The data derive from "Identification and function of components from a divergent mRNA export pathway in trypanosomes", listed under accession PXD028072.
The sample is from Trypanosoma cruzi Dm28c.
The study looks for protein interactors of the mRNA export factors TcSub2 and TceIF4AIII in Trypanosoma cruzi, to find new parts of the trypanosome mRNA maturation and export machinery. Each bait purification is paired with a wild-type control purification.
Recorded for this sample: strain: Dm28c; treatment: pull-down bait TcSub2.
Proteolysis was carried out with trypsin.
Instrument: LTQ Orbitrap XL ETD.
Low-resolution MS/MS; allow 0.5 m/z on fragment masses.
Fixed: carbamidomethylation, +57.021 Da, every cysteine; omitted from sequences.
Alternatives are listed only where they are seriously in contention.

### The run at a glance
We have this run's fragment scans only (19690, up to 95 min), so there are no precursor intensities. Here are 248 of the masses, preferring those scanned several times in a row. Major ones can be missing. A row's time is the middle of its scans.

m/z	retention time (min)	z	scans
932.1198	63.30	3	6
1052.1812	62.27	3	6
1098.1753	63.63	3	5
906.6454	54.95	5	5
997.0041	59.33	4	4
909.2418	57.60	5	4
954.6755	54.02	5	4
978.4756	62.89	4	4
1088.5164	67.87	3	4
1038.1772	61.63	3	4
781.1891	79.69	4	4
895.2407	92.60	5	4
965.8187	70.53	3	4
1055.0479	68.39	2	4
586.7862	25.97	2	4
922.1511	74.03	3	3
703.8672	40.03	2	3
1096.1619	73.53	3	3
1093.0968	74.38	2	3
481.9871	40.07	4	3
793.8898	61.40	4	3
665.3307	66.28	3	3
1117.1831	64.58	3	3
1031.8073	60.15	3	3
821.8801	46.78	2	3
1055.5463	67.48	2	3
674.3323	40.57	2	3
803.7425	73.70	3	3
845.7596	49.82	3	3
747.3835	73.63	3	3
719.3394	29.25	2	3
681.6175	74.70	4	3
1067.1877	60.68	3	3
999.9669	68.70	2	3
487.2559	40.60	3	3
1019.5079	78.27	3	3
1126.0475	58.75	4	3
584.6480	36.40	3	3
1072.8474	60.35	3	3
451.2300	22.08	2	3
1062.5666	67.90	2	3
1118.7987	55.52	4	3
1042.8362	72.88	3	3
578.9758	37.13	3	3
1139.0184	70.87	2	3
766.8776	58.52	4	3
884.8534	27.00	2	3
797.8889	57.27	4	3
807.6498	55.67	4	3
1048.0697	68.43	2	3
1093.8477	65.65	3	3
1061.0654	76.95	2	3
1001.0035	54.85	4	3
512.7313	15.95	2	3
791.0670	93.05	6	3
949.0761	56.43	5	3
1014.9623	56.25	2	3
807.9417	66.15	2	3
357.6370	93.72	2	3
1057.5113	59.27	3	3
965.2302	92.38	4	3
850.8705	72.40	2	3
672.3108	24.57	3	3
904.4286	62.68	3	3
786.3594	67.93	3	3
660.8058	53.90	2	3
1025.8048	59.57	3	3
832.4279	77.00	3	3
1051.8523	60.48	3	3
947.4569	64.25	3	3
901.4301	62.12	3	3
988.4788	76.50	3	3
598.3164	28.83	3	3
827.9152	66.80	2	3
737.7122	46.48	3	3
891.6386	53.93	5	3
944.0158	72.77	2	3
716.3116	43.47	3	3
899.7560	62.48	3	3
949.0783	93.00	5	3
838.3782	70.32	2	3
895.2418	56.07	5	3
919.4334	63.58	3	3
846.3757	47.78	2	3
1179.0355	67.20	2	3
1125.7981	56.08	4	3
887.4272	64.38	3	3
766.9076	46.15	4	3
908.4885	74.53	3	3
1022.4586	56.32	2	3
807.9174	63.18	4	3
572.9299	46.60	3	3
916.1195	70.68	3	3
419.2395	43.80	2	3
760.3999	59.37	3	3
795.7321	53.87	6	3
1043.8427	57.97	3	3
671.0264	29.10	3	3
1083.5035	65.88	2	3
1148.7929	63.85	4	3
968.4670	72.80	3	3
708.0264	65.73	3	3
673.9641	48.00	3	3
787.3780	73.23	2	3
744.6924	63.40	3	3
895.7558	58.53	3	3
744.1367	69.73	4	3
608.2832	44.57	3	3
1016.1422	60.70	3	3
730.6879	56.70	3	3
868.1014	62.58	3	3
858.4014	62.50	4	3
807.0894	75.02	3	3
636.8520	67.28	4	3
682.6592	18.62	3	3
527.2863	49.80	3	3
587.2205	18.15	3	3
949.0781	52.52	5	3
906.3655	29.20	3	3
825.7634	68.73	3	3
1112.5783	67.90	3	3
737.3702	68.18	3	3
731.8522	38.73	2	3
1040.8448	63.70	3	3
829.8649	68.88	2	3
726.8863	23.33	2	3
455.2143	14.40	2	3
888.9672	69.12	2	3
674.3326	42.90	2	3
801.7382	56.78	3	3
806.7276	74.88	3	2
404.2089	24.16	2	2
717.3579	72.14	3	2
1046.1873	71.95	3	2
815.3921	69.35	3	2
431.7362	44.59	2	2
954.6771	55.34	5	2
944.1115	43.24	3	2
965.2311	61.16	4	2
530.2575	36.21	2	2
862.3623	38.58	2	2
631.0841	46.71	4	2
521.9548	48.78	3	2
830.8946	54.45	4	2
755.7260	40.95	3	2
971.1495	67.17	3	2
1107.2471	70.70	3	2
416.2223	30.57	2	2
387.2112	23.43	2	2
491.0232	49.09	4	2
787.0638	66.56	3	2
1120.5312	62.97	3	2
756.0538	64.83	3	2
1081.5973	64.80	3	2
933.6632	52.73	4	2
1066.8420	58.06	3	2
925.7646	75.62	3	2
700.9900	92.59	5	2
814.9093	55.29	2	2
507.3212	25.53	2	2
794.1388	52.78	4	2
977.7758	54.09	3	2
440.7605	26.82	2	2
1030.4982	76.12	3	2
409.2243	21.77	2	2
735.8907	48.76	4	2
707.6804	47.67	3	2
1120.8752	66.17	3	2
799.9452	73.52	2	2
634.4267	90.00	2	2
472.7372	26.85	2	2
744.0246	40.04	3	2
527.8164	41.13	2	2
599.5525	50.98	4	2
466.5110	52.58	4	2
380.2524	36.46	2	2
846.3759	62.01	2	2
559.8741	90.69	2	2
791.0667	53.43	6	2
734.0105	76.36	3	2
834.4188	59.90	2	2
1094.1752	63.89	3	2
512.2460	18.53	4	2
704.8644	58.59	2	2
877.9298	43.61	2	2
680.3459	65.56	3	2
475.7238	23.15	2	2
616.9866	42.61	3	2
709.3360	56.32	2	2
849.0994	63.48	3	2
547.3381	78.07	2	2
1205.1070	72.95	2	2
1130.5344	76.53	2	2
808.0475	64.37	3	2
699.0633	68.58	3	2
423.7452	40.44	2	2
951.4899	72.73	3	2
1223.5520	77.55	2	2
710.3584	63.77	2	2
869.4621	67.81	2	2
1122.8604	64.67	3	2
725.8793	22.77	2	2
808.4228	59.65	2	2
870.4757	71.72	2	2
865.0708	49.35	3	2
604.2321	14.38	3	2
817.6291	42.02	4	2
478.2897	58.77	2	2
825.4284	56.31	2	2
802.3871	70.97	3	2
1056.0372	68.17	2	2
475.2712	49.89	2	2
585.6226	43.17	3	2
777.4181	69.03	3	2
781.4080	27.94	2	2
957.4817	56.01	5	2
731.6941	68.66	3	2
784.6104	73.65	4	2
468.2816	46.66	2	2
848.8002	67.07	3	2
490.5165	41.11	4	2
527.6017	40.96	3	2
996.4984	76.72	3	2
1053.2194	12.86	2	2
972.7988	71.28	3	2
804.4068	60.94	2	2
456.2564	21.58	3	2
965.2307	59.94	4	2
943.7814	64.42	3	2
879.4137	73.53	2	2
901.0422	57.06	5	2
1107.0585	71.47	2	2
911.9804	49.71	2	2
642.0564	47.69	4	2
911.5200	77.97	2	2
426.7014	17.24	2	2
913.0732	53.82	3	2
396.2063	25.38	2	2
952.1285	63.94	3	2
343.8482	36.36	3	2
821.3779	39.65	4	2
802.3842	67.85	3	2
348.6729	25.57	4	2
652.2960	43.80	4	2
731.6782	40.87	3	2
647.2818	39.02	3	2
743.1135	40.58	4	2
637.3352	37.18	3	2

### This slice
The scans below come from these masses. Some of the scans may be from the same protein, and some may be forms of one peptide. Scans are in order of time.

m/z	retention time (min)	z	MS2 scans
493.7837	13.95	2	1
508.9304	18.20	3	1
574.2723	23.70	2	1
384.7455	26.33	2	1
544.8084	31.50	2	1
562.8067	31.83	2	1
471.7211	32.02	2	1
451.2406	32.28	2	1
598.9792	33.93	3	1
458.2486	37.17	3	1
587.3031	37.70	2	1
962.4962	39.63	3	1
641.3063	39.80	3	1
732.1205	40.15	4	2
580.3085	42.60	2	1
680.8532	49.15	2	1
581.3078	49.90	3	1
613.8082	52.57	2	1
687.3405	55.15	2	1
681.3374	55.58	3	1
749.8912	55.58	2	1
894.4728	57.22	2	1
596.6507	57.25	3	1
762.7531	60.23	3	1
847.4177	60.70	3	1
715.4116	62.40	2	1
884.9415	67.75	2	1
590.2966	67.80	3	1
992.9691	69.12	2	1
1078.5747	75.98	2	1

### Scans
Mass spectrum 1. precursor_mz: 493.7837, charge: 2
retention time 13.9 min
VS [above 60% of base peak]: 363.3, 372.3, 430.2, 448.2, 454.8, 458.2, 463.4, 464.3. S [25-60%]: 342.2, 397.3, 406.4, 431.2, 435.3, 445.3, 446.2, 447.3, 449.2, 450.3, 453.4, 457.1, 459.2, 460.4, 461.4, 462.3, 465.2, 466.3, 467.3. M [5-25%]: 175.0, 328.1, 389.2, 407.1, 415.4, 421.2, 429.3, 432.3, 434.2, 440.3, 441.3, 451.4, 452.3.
Assignment: unknown

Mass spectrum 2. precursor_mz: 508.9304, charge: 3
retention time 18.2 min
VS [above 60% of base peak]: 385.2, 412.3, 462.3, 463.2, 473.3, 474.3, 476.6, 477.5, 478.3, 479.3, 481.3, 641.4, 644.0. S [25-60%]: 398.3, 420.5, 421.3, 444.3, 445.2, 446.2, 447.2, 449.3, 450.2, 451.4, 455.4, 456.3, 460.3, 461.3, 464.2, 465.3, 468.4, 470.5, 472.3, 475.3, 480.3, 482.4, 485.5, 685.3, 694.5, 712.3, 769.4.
Assignment: HTSSSAGGAGATKPPAK (prob. 99%)
Protein: RNA-binding protein (TCDM_02118, V5BX42)
Fragment assignments: y8++ (385.2), y4+ (412.3), y10++ (449.3), b16+++ (460.3), y6+ (641.4), y15++ (644.0), b8+ (685.3), y16++ (694.5), y7+ (712.3), y8+ (769.4)

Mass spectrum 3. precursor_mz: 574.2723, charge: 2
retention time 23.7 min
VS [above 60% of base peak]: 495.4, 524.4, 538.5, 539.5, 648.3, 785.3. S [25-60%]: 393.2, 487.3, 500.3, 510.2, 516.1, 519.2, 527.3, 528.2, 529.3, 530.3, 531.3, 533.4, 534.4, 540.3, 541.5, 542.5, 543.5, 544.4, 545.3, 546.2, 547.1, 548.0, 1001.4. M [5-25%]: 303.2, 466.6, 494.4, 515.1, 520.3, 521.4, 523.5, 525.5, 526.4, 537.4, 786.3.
Assignment: ASGFHESEGVK (prob. 99%)
Protein: Uncharacterized protein (TCDM_04899, V5AZU2)
Fragment assignments: y3+ (303.2), y7++ (393.2), y8++ (466.6), y9++ (495.4), b5+ (500.3), y5+ (519.2), y5+ isotope (520.3), y6+ (648.3), y7+ (785.3), y7+ isotope (786.3), b10+ (1001.4)

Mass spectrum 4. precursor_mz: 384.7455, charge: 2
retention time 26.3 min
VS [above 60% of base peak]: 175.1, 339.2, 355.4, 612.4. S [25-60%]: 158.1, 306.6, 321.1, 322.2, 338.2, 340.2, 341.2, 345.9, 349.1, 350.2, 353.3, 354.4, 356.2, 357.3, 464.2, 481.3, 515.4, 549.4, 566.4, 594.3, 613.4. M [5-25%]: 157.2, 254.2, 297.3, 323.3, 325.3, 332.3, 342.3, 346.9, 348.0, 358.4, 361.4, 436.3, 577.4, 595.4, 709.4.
Assignment: RPGGLLR (prob. 65%)
Protein: Uncharacterized protein (TCDM_04899, V5AZU2), if the peptide is right
Fragment assignments: y1-H2O+ (157.2), y1+ (175.1), b2+ (254.2), y6++ (306.6), b5-NH3+ (464.2), b5+ (481.3), y5+ (515.4), b6-NH3+ (577.4), b6+ (594.3), y6+ (612.4), y6+ isotope (613.4)

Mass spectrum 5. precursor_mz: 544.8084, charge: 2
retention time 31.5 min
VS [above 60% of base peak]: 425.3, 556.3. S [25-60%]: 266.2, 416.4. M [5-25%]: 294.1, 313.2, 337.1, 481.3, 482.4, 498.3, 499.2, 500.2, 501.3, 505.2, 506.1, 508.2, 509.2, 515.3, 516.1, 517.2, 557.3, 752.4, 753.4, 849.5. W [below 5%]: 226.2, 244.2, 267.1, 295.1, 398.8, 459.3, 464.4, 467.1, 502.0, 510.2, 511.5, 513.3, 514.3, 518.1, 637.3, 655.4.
Assignment: (-17.03)-QQPPVPSKPK (prob. 99%)
Protein: RNA-binding protein (TCDM_02118, V5BX42)
Fragment assignments: y2-H2O+ (226.2), y2+ (244.2), b3+ (337.1), y8-H2O++ or b4-H2O+ (416.4), y8++ (425.3), y4+ (459.3), a5+ (505.2), b5-H2O+ (515.3), b5-NH3+ (516.1), y5+ (556.3), y5+ isotope (557.3), y6-H2O+ (637.3), y6+ (655.4), y7+ (752.4), y7+ isotope (753.4), y8+ (849.5)

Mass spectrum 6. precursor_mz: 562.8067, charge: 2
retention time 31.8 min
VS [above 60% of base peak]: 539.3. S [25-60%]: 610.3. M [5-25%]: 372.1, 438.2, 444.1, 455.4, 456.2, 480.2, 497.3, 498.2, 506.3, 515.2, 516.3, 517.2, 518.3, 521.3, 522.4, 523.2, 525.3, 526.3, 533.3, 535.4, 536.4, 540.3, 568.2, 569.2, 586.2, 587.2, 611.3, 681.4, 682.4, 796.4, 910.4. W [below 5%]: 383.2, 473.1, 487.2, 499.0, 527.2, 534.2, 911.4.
Assignment: ITNDAAPPAVR (prob. 99%)
Protein: Uncharacterized protein (TCDM_04899, V5AZU2)
Fragment assignments: b4+ (444.1), a5+ (487.2), y10-H2O++ or b5-H2O+ (497.3), b5-NH3+ (498.2), y10++ (506.3), b5+ (515.2), y5+ (539.3), y5+ isotope (540.3), b6-H2O+ (568.2), b6-NH3+ (569.2), b6+ (586.2), b6+ isotope (587.2), y6+ (610.3), y6+ isotope (611.3), y7+ (681.4), y7+ isotope (682.4), y8+ (796.4), y9+ (910.4), y9+ isotope (911.4)

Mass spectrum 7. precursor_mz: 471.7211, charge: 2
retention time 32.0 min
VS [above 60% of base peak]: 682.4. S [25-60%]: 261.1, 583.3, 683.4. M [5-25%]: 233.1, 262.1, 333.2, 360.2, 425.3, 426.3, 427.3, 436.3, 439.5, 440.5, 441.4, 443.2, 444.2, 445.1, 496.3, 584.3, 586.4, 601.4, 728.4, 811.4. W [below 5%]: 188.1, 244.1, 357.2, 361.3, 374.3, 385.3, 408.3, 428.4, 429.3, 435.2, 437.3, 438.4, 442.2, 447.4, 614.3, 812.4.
Assignment: MEVSYASR (prob. 99%)
Protein: Uncharacterized protein (TCDM_04899, V5AZU2)
Fragment assignments: a2+ (233.1), b2+ (261.1), y3+ (333.2), b3+ (360.2), b3+ isotope (361.3), y4+ (496.3), y5+ (583.3), y5+ isotope (584.3), y6+ (682.4), y6+ isotope (683.4), y7+ (811.4), y7+ isotope (812.4)

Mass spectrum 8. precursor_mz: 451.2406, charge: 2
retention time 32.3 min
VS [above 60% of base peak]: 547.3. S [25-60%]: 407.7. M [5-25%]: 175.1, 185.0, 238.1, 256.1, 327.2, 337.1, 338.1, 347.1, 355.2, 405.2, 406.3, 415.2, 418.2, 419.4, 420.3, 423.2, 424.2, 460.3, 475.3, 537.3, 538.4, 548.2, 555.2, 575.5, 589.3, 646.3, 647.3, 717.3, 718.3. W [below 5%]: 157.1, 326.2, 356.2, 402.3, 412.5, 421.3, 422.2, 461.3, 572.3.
Assignment: SPAVSIGDR (prob. 99%)
Protein: RNA-binding protein (TCDM_02118, V5BX42)
Fragment assignments: y1+ (175.1), b2+ (185.0), b3-H2O+ (238.1), b3+ (256.1), a4+ (327.2), b4-H2O+ (337.1), y3+ (347.1), b4+ (355.2), b4+ isotope (356.2), y8++ (407.7), b5-H2O+ (424.2), y4+ (460.3), y4+ isotope (461.3), b6-H2O+ (537.3), y5+ (547.3), y5+ isotope (548.2), b6+ (555.2), y6+ (646.3), y6+ isotope (647.3), y7+ (717.3), y7+ isotope (718.3)

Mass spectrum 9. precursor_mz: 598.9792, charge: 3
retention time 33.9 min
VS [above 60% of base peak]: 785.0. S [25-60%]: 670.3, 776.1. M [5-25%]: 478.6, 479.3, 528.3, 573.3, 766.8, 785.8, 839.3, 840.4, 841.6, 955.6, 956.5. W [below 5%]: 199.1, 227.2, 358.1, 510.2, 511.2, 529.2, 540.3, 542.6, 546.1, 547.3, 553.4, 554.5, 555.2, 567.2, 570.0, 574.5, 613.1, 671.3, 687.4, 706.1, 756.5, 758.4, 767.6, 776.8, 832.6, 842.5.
Assignment: ILGTSHTEPTANPTEVK (prob. 99%)
Protein: Uncharacterized protein (TCDM_04899, V5AZU2)
Fragment assignments: a2+ (199.1), b2+ (227.2), y9++ (478.6), y5+ (573.3), y5+ isotope (574.5), y6-NH3+ (670.3), y6-NH3+ isotope (671.3), y6+ (687.4), y14++ (756.5), y7+ (758.4), y15++ (785.0), b8+ (839.3), y16++ (841.6)

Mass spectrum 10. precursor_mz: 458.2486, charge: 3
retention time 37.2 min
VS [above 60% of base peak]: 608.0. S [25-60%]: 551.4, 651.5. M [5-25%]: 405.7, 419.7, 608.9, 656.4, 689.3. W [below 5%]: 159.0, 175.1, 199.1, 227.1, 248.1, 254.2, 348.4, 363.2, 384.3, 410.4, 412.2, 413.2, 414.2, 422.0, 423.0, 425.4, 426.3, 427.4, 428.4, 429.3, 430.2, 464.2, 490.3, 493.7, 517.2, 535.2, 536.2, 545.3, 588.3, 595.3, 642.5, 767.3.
Assignment: ASLDELAKPAETK (prob. 98%)
Protein: Uncharacterized protein (TCDM_04899, V5AZU2)
Fragment assignments: b2+ (159.0), y2+ (248.1), b3-H2O+ (254.2), y4-H2O+ (430.2), y9++ (493.7), y5+ (545.3), y10++ (551.4), y11++ (608.0), y12++ (651.5), y6-NH3+ (656.4)

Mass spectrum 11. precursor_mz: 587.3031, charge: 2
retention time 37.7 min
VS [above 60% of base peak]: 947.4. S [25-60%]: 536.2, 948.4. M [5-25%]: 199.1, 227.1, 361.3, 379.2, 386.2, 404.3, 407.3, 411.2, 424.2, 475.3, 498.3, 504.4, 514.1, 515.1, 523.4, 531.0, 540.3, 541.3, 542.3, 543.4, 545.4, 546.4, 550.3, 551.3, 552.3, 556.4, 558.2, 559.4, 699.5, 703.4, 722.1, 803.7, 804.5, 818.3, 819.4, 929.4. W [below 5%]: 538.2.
Assignment: IIEDDLAEQK (prob. 99%)
Protein: Uncharacterized protein (TCDM_04899, V5AZU2)
Fragment assignments: a2+ (199.1), b2+ (227.1), y3-H2O+ (386.2), y3+ (404.3), y4+ (475.3), y9++ (531.0), a5+ (558.2), b6+ (699.5), y6+ (703.4), y7+ (818.3), y7+ isotope (819.4), y8-H2O+ (929.4), y8+ (947.4), y8+ isotope (948.4)

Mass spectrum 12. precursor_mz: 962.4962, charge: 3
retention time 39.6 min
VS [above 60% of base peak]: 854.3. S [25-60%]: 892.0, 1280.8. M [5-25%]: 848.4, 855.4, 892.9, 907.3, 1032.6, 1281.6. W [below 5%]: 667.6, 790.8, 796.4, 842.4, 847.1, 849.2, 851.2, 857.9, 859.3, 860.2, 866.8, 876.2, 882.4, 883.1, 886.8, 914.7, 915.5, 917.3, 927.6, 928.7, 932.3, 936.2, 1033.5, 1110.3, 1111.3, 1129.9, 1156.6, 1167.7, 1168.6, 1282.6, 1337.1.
Assignment: VIIPENGVNADATEVHAPAKPTQTEQR (prob. 90%)
Protein: RNA-binding protein (TCDM_02118, V5BX42)
Fragment assignments: y24-H2O+++ (848.4), y24+++ (854.3), y7+ (859.3), y7+ isotope (860.2), y25+++ (892.0), y19++ (1032.6), y22++ (1167.7), y24++ (1280.8), y25++ (1337.1)

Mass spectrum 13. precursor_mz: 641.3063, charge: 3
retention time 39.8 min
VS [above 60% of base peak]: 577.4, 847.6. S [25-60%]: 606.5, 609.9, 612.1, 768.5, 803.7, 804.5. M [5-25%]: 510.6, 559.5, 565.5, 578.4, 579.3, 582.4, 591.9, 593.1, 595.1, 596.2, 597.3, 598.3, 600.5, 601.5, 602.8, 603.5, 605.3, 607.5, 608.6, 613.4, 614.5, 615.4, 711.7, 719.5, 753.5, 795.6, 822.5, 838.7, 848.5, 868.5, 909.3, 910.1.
Assignment: NNSANGHVFLDFSDKEK (prob. 99%)
Protein: RNA-binding protein (TCDM_02118, V5BX42)
Fragment assignments: y5+ (606.5), y5+ isotope (607.5), y10++ (614.5), y6+ (753.5), y13++ (768.5), y14++ (803.7), y15++ (847.6), y7+ (868.5)

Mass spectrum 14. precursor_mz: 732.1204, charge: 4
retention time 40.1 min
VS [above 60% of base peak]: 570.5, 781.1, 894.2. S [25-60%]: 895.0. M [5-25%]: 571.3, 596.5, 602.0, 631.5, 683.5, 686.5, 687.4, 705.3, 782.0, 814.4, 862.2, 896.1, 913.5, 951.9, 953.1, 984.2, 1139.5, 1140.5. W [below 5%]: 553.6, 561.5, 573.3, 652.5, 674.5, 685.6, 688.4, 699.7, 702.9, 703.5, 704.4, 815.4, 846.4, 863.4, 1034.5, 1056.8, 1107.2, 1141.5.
Assignment: HQILIRPGSAETEQPEPEVTPDQEPK (prob. 90%)
Protein: RNA-binding protein (TCDM_02118, V5BX42)
Fragment assignments: y10++ (570.5), y12++ (683.5), b14++ (781.1), y7+ (814.4), y7+ isotope (815.4), b16++ (894.2), y8+ (913.5), y19++ (1034.5), b20++ (1107.2), y10+ (1139.5), y10+ isotope (1140.5)

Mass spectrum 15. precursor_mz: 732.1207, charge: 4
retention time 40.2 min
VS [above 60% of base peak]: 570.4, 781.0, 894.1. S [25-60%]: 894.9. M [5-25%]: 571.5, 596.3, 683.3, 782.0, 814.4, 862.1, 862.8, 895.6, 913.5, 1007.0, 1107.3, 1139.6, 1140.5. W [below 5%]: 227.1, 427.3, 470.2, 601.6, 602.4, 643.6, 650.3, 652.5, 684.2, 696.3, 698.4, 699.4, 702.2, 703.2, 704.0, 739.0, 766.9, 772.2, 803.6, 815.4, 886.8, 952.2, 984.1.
Same precursor as scan 14 and at about the same time. Shared peaks include scan 14's b14++, b16++, b20++, y7+, y8+, y10+, y10++ and y12++.
Assignment: HQILIRPGSAETEQPEPEVTPDQEPK (prob. 90%)
Protein: RNA-binding protein (TCDM_02118, V5BX42)
Fragment assignments: y2-NH3+ (227.1), y10++ (570.4), b12++ (652.5), y12++ (683.3), y6-NH3+ (696.3), b14++ (781.0), y7+ (814.4), y7+ isotope (815.4), y15++ (862.1), b16++ (894.1), y8+ (913.5), b18++ (1007.0), b20++ (1107.3), y10+ (1139.6), y10+ isotope (1140.5)

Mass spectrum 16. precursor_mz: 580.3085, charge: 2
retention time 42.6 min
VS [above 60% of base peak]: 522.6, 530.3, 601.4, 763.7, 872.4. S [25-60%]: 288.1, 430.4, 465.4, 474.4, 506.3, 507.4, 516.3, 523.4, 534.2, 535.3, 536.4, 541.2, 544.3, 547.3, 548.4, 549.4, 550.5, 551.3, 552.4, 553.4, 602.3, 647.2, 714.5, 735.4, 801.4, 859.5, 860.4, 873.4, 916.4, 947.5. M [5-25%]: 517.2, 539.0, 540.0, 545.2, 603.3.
Assignment: TWASLASAQPK (prob. 99%)
Protein: RNA-binding protein (TCDM_02118, V5BX42)
Fragment assignments: b2+ (288.1), y5+ (530.3), y6+ (601.4), y6+ isotope (602.3), y7+ (714.5), y8+ (801.4), y9+ (872.4), y9+ isotope (873.4), b9+ (916.4)

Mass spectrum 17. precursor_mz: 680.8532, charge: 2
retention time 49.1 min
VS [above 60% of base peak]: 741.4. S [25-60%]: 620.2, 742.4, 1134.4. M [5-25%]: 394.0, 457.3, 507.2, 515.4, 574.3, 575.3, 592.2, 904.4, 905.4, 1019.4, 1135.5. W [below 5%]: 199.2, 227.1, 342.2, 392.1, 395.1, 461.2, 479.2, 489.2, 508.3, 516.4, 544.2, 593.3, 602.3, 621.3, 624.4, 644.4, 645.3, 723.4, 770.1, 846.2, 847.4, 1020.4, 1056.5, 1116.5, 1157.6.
Assignment: LIDDYPEPLTGK (prob. 99%)
Protein: Uncharacterized protein (TCDM_04899, V5AZU2)
Fragment assignments: a2+ (199.2), b2+ (227.1), b3+ (342.2), b4+ (457.3), y5+ (515.4), y5+ isotope (516.4), a5+ (592.2), b5-H2O+ (602.3), b5+ (620.2), b5+ isotope (621.3), y11++ (624.4), y6+ (644.4), y7-H2O+ (723.4), y7+ (741.4), y7+ isotope (742.4), b7+ (846.2), b7+ isotope (847.4), y8+ (904.4), y8+ isotope (905.4), y9+ (1019.4), y9+ isotope (1020.4), b9+ (1056.5), y10-H2O+ (1116.5), y10+ (1134.4), y10+ isotope (1135.5), b10+ (1157.6)

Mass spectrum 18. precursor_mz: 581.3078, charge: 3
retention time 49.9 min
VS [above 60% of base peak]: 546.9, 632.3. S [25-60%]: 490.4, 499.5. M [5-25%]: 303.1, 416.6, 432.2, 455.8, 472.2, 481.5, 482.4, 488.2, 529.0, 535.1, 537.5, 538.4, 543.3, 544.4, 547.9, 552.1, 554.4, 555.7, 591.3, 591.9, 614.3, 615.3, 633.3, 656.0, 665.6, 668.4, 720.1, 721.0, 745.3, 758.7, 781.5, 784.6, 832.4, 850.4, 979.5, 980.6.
Assignment: SRIDPVLESLAEEQR (prob. 99%)
Protein: Uncharacterized protein (TCDM_04899, V5AZU2)
Fragment assignments: y2+ (303.1), y7++ (416.6), y3+ (432.2), b8++ (455.8), b4+ (472.2), y8++ (481.5), b9-H2O++ (490.4), b9++ (499.5), y9-H2O++ (529.0), y4-H2O+ (543.3), b10-H2O++ (546.9), b10++ (555.7), b11++ (591.3), y5-H2O+ (614.3), y5+ (632.3), y5+ isotope (633.3), b12++ (656.0), b6+ (668.4), y6+ (745.3), b7+ (781.5), b14++ (784.6), y7+ (832.4), b9-H2O+ (979.5), b9-H2O+ isotope (980.6)

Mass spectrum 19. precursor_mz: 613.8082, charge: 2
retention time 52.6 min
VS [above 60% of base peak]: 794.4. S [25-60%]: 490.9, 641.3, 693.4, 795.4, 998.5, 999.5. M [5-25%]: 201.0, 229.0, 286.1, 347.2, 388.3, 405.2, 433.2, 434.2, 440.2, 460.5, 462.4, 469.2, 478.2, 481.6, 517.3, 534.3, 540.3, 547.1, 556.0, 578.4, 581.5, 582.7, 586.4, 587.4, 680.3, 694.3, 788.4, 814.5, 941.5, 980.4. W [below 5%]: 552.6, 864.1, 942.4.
Assignment: DLGFTTNMVTK (prob. 99%)
Protein: Uncharacterized protein (TCDM_04899, V5AZU2)
Fragment assignments: a2+ (201.0), b2+ (229.0), b3+ (286.1), y3+ (347.2), a4+ (405.2), b4+ (433.2), b4+ isotope (434.2), y8-H2O++ (462.4), y4+ (478.2), y9-H2O++ (490.9), b5-NH3+ (517.3), b5+ (534.3), y6+ (693.4), y6+ isotope (694.3), y7+ (794.4), y7+ isotope (795.4), y8+ (941.5), y8+ isotope (942.4), y9-H2O+ (980.4), y9+ (998.5), y9+ isotope (999.5)

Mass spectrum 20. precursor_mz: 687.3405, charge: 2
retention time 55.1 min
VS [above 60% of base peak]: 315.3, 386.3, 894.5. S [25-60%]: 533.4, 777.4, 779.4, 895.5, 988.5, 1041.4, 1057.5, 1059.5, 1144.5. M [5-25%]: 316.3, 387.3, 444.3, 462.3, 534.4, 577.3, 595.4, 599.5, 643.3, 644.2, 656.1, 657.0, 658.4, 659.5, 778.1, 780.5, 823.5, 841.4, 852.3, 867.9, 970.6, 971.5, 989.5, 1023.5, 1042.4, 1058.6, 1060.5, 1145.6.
Assignment: GTASYDVFFAPAK (prob. 99%)
Protein: Uncharacterized protein (TCDM_04899, V5AZU2)
Fragment assignments: y3+ (315.3), y4+ (386.3), y4+ isotope (387.3), b5-H2O+ (462.3), y5+ (533.4), y5+ isotope (534.4), b6-H2O+ (577.3), b6+ (595.4), y7+ (779.4), y7+ isotope (780.5), b8-H2O+ (823.5), b8+ (841.4), y8+ (894.5), y8+ isotope (895.5), b9+ (988.5), b9+ isotope (989.5), y9+ (1057.5), y9+ isotope (1058.6), b10+ (1059.5), b10+ isotope (1060.5), y10+ (1144.5), y10+ isotope (1145.6)

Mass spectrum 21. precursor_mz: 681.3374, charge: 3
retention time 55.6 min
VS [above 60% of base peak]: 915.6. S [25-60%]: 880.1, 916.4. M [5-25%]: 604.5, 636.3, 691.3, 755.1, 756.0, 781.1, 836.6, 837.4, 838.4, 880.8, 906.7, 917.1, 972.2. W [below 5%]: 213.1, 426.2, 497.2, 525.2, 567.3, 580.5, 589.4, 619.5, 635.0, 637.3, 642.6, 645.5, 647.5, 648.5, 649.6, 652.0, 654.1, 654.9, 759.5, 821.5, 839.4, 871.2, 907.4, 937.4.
Assignment: VLASYGDVYISDAFGTAHR (prob. 90%)
Protein: Phosphoglycerate kinase (C4B63_22g312, A0A2V2VLY5)
Fragment assignments: b2+ (213.1), y11++ (619.5), y14++ (755.1), y7+ (759.5), y15++ (836.6), y16++ (880.1), y17-H2O++ (906.7), y17++ (915.6), y18++ (972.2)

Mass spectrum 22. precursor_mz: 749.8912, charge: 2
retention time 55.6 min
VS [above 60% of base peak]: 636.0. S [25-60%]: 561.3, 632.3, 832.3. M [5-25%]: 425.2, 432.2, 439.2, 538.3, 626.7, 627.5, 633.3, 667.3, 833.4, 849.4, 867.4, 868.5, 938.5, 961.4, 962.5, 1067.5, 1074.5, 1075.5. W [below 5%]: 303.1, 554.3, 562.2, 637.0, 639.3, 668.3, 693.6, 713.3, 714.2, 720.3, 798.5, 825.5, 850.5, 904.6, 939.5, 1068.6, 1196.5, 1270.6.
Relative to scan 18, this peptide measures about 243.13 Da lighter. Recurring here: that scan's y2+, y3+, y5+ and y7+. Moved by the same mass: scan 18's b6+ to 425.2 (b4+ here), b7+ to 538.3 (b5+ here).
Assignment: IDPVLESLAEEQR (prob. 99%)
Protein: Uncharacterized protein (TCDM_04899, V5AZU2)
Fragment assignments: y2+ (303.1), b4+ (425.2), y3+ (432.2), b5+ (538.3), y4+ (561.3), y4+ isotope (562.2), y11-H2O++ (626.7), y5+ (632.3), y5+ isotope (633.3), y11++ (636.0), a6+ (639.3), b6+ (667.3), b6+ isotope (668.3), y7+ (832.3), y7+ isotope (833.4), b8-H2O+ (849.4), b8-H2O+ isotope (850.5), b8+ (867.4), b8+ isotope (868.5), b9+ (938.5), b9+ isotope (939.5), y8+ (961.4), y8+ isotope (962.5), b10+ (1067.5), b10+ isotope (1068.6), y9+ (1074.5), y9+ isotope (1075.5), b11+ (1196.5), y11+ (1270.6)

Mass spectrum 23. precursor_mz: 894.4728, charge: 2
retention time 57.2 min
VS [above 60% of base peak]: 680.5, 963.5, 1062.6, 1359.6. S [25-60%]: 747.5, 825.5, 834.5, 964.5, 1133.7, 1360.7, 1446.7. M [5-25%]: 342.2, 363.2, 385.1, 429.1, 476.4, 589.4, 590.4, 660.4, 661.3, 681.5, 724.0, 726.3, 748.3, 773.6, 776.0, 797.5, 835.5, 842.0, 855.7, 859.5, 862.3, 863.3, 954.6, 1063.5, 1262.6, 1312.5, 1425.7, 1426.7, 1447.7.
Assignment: LEVSPEAVESSALLTSR (prob. 99%)
Protein: RNA-binding protein (TCDM_02118, V5BX42)
Fragment assignments: b3+ (342.2), y3+ (363.2), b4+ (429.1), y4+ (476.4), y5+ (589.4), y5+ isotope (590.4), y6+ (660.4), y6+ isotope (661.3), y13++ (680.5), y14++ (724.0), b7+ (726.3), y7+ (747.5), y7+ isotope (748.3), y15++ (773.6), a8+ (797.5), b8+ (825.5), y8+ (834.5), y8+ isotope (835.5), b9+ (954.6), y9+ (963.5), y9+ isotope (964.5), y10+ (1062.6), y10+ isotope (1063.5), y11+ (1133.7), y12+ (1262.6), y13+ (1359.6), y13+ isotope (1360.7), b14+ (1425.7), b14+ isotope (1426.7), y14+ (1446.7), y14+ isotope (1447.7)

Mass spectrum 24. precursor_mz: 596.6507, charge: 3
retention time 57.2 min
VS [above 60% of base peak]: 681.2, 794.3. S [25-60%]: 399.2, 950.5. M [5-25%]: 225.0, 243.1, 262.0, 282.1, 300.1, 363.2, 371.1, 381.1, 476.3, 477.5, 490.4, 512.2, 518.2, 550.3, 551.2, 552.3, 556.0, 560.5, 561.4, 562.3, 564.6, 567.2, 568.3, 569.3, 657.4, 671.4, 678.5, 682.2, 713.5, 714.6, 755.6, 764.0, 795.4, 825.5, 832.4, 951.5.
Same neutral mass as scan 23, at another charge and at about the same time. Shared peaks include scan 23's b8+, y3+ and y4+.
Assignment: LEVSPEAVESSALLTSR (prob. 90%)
Protein: RNA-binding protein (TCDM_02118, V5BX42)
Fragment assignments: b2-H2O+ (225.0), b2+ (243.1), y2+ (262.0), y3+ (363.2), y4+ (476.3), b10-H2O++ (512.2), b11-H2O++ (556.0), y11++ (567.2), y13-H2O++ (671.4), b14++ (713.5), b15++ (764.0), b8+ (825.5)

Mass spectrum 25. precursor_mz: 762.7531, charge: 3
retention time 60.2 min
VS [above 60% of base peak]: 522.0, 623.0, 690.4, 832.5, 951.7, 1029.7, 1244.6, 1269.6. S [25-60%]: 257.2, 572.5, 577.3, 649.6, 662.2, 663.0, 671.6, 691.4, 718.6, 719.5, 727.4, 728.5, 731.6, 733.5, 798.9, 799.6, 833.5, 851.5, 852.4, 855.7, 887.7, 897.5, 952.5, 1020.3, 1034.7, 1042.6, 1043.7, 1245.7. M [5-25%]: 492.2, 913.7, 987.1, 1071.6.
Assignment: TVLLQTEDKDTPIAALDTLTK (prob. 90%)
Protein: Putative Lsm12 protein (C4B63_2g350, A0A2V2W2W6)
Fragment assignments: y10++ (522.0), y11++ or b10++ (572.5), y5+ (577.3), b11++ (623.0), b12++ (671.6), y6+ (690.4), y6+ isotope (691.4), b15++ (798.9), y8+ (832.5), y8+ isotope (833.5), b16++ (855.7), y18++ (987.1), b19++ (1020.3), y19-H2O++ (1034.7), y10+ (1042.6), y19++ (1043.7), b11+ (1244.6), b11+ isotope (1245.7)

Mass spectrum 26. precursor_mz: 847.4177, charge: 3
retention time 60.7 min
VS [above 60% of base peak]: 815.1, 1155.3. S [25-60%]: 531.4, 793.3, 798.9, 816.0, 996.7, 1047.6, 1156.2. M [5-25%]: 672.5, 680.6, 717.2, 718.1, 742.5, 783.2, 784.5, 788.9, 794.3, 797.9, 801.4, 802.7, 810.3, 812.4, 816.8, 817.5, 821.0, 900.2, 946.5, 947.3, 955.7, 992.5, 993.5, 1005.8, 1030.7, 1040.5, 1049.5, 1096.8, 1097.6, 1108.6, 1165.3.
Assignment: GAPDWNTPVAVAADGATDNSVSLVGR (prob. 60%)
Protein: Putative Lsm12 protein (C4B63_2g350, A0A2V2W2W6), if the peptide is right
Fragment assignments: y5+ (531.4), y15++ (717.2), b17-H2O++ (788.9), b17++ (797.9), y19++ (900.2), y9+ (946.5), y9+ isotope (947.3), b21-H2O++ (996.7), b21++ (1005.8), y10+ (1047.6), b11+ (1108.6), b24++ (1155.3)

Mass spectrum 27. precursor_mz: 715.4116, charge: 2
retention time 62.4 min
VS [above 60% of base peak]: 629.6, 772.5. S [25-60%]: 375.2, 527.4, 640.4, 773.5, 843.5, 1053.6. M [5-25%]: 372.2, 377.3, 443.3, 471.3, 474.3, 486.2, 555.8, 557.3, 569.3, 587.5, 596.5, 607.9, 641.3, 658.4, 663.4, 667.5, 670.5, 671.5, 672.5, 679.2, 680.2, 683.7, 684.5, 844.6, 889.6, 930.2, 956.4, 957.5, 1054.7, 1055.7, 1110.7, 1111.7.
Assignment: TAFGPLAANIVSLR (prob. 99%)
Protein: RNA-binding protein (TCDM_02118, V5BX42)
Fragment assignments: y3+ (375.2), b4+ (377.3), b5+ or y4+ (474.3), y10++ (527.4), y11++ (555.8), b6-H2O+ (569.3), y5+ or b6+ (587.5), y12++ (629.6), b7-H2O+ (640.4), b7-H2O+ isotope (641.3), b7+ (658.4), y6-NH3+ (684.5), y7+ (772.5), y7+ isotope (773.5), y8+ (843.5), y8+ isotope (844.6), b10+ or y9+ (956.4), y10+ (1053.6), y10+ isotope (1054.7), y11+ (1110.7), y11+ isotope (1111.7)

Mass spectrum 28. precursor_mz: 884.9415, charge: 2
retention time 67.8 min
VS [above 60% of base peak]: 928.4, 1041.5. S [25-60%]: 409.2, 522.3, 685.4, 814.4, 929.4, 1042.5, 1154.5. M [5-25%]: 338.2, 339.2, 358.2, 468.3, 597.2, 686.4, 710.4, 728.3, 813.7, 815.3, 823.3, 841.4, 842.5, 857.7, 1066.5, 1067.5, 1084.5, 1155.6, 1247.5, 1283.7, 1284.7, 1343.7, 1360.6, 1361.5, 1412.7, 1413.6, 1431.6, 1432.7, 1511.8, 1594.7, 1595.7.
Assignment: EQVEEILNEYLAYR (prob. 99%)
Protein: Uncharacterized protein (TCDM_04899, V5AZU2)
Fragment assignments: y2+ (338.2), y3+ (409.2), b4-H2O+ (468.3), y4+ (522.3), b5-H2O+ (597.2), y5+ (685.4), y5+ isotope (686.4), b6-H2O+ (710.4), b6+ (728.3), y6+ (814.4), y6+ isotope (815.3), b7-H2O+ (823.3), b7+ (841.4), b7+ isotope (842.5), y7+ (928.4), y7+ isotope (929.4), y8+ (1041.5), y8+ isotope (1042.5), b9-H2O+ (1066.5), b9+ (1084.5), y9+ (1154.5), y9+ isotope (1155.6), b10+ (1247.5), y10+ (1283.7), y10+ isotope (1284.7), b11-NH3+ (1343.7), b11+ (1360.6), b11+ isotope (1361.5), y11+ (1412.7), y11+ isotope (1413.6), b12+ (1431.6), b12+ isotope (1432.7), y12+ (1511.8), b13+ (1594.7)

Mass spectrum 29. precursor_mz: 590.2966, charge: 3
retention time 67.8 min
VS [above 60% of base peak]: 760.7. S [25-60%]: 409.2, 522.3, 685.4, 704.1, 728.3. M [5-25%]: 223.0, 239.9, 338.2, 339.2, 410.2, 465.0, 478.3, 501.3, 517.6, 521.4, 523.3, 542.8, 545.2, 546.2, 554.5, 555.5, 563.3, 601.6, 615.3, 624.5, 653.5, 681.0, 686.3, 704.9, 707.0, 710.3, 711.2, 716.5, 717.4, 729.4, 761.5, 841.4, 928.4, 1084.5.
Same neutral mass as scan 28, at another charge and at about the same time. Recurring here: scan 28's b6+, b7+, b9+, y2+, y3+, y4+, y5+ and y7+.
Assignment: EQVEEILNEYLAYR (prob. 99%)
Protein: Uncharacterized protein (TCDM_04899, V5AZU2)
Fragment assignments: y2+ (338.2), y3+ (409.2), y3+ isotope (410.2), y7++ (465.0), b8++ (478.3), y8++ (521.4), y4+ (522.3), y4+ isotope (523.3), b9++ (542.8), b10++ (624.5), b11++ (681.0), y5+ (685.4), y5+ isotope (686.3), y11++ (707.0), b6-H2O+ (710.3), b12++ (716.5), b6+ (728.3), b6+ isotope (729.4), b7+ (841.4), y7+ (928.4), b9+ (1084.5)

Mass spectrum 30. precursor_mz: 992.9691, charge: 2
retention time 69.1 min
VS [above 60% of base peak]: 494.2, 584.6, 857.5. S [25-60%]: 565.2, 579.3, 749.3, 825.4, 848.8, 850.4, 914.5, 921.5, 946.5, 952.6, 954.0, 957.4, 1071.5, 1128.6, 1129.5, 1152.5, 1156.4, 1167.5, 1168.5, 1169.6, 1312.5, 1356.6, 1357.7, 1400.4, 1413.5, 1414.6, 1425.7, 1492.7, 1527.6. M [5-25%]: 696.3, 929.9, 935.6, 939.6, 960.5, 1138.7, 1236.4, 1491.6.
Assignment: SAIWNGPMGVFEMAPYSK (prob. 99%)
Protein: Phosphoglycerate kinase (C4B63_22g312, A0A2V2VLY5)
Fragment assignments: y4+ (494.2), y5+ (565.2), y6+ (696.3), y7+ (825.4), y15++ or b8+ (857.5), b9+ (914.5), y9+ (1071.5), y10+ (1128.6), y10+ isotope (1129.5), y12+ (1356.6), y12+ isotope (1357.7), y13+ (1413.5), y13+ isotope (1414.6), b14+ (1491.6), y14+ (1527.6)

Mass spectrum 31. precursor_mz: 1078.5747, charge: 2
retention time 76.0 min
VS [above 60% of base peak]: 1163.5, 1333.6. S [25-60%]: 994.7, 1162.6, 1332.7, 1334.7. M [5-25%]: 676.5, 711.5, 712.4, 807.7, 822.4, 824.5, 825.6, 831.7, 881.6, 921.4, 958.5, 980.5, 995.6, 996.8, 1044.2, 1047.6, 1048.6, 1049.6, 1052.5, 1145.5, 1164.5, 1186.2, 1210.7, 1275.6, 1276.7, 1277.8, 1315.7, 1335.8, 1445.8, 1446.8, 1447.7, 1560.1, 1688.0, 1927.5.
Assignment: DQLLQLIGIDTDNIEVAASK (prob. 75%); else DQLLQIIGIDTDNIEVAASK (prob. 15%)
I/L variants: identical fragment masses.
Protein: Uncharacterized protein (TCDM_04899, V5AZU2)
Fragment assignments under the best match: b6+ (711.5), b6+ isotope (712.4), b7-NH3+ (807.7), b7+ (824.5), y8+ (831.7), b8+ (881.6), b9+ (994.7), y10+ (1047.6), y10+ isotope (1048.6), y11-NH3+ (1145.5), y11+ (1162.6), b11+ (1210.7), y12+ (1275.6), y13-NH3+ (1315.7), y13+ (1332.7), y14+ (1445.8)

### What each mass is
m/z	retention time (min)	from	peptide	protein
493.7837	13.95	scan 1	unknown	-
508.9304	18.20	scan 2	HTSSSAGGAGATKPPAK	RNA-binding protein (V5BX42)
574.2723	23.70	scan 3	ASGFHESEGVK	Uncharacterized protein (V5AZU2)
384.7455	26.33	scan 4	RPGGLLR (uncertain)	Uncharacterized protein (V5AZU2), if the peptide is right
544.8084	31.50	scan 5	(-17.03)-QQPPVPSKPK	RNA-binding protein (V5BX42)
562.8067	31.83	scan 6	ITNDAAPPAVR	Uncharacterized protein (V5AZU2)
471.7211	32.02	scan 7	MEVSYASR	Uncharacterized protein (V5AZU2)
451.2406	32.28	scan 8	SPAVSIGDR	RNA-binding protein (V5BX42)
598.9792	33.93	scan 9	ILGTSHTEPTANPTEVK	Uncharacterized protein (V5AZU2)
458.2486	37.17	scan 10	ASLDELAKPAETK	Uncharacterized protein (V5AZU2)
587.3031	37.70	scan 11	IIEDDLAEQK	Uncharacterized protein (V5AZU2)
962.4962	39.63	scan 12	VIIPENGVNADATEVHAPAKPTQTEQR	RNA-binding protein (V5BX42)
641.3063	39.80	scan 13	NNSANGHVFLDFSDKEK	RNA-binding protein (V5BX42)
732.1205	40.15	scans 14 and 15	HQILIRPGSAETEQPEPEVTPDQEPK	RNA-binding protein (V5BX42)
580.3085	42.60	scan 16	TWASLASAQPK	RNA-binding protein (V5BX42)
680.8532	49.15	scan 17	LIDDYPEPLTGK	Uncharacterized protein (V5AZU2)
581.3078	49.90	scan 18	SRIDPVLESLAEEQR	Uncharacterized protein (V5AZU2)
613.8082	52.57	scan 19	DLGFTTNMVTK	Uncharacterized protein (V5AZU2)
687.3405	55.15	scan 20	GTASYDVFFAPAK	Uncharacterized protein (V5AZU2)
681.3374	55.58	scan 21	VLASYGDVYISDAFGTAHR	Phosphoglycerate kinase (A0A2V2VLY5)
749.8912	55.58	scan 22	IDPVLESLAEEQR	Uncharacterized protein (V5AZU2)
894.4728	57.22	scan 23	LEVSPEAVESSALLTSR	RNA-binding protein (V5BX42)
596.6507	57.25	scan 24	LEVSPEAVESSALLTSR	RNA-binding protein (V5BX42)
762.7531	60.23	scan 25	TVLLQTEDKDTPIAALDTLTK	Putative Lsm12 protein (A0A2V2W2W6)
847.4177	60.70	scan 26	GAPDWNTPVAVAADGATDNSVSLVGR (uncertain)	Putative Lsm12 protein (A0A2V2W2W6), if the peptide is right
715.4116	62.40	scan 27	TAFGPLAANIVSLR	RNA-binding protein (V5BX42)
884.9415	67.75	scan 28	EQVEEILNEYLAYR	Uncharacterized protein (V5AZU2)
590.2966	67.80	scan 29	EQVEEILNEYLAYR	Uncharacterized protein (V5AZU2)
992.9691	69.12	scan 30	SAIWNGPMGVFEMAPYSK	Phosphoglycerate kinase (A0A2V2VLY5)
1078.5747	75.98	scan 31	DQLLQLIGIDTDNIEVAASK (I or L uncertain)	Uncharacterized protein (V5AZU2)

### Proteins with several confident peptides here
- Scans 2, 5, 8, 12, 13, 14, 15, 16, 23, 24 and 27: 9 peptides of RNA-binding protein (TCDM_02118, V5BX42). These scans cover residues 156-198, 248-268, 277-320, 324-332 and 348-378 of its 416 residues.
- Scans 3, 6, 7, 9, 10, 11, 17, 18, 19, 20, 22, 28, 29 and 31: 13 peptides of Uncharacterized protein (TCDM_04899, V5AZU2). These scans cover residues 59-70, 119-148, 201-210, 247-254, 259-282, 293-321 and 329-370 of its 421 residues. Scan 4 may belong here too.
- Scans 21 and 30: 2 peptides of Phosphoglycerate kinase (C4B63_22g312, A0A2V2VLY5). These scans cover residues 153-171 and 333-350 of its 419 residues.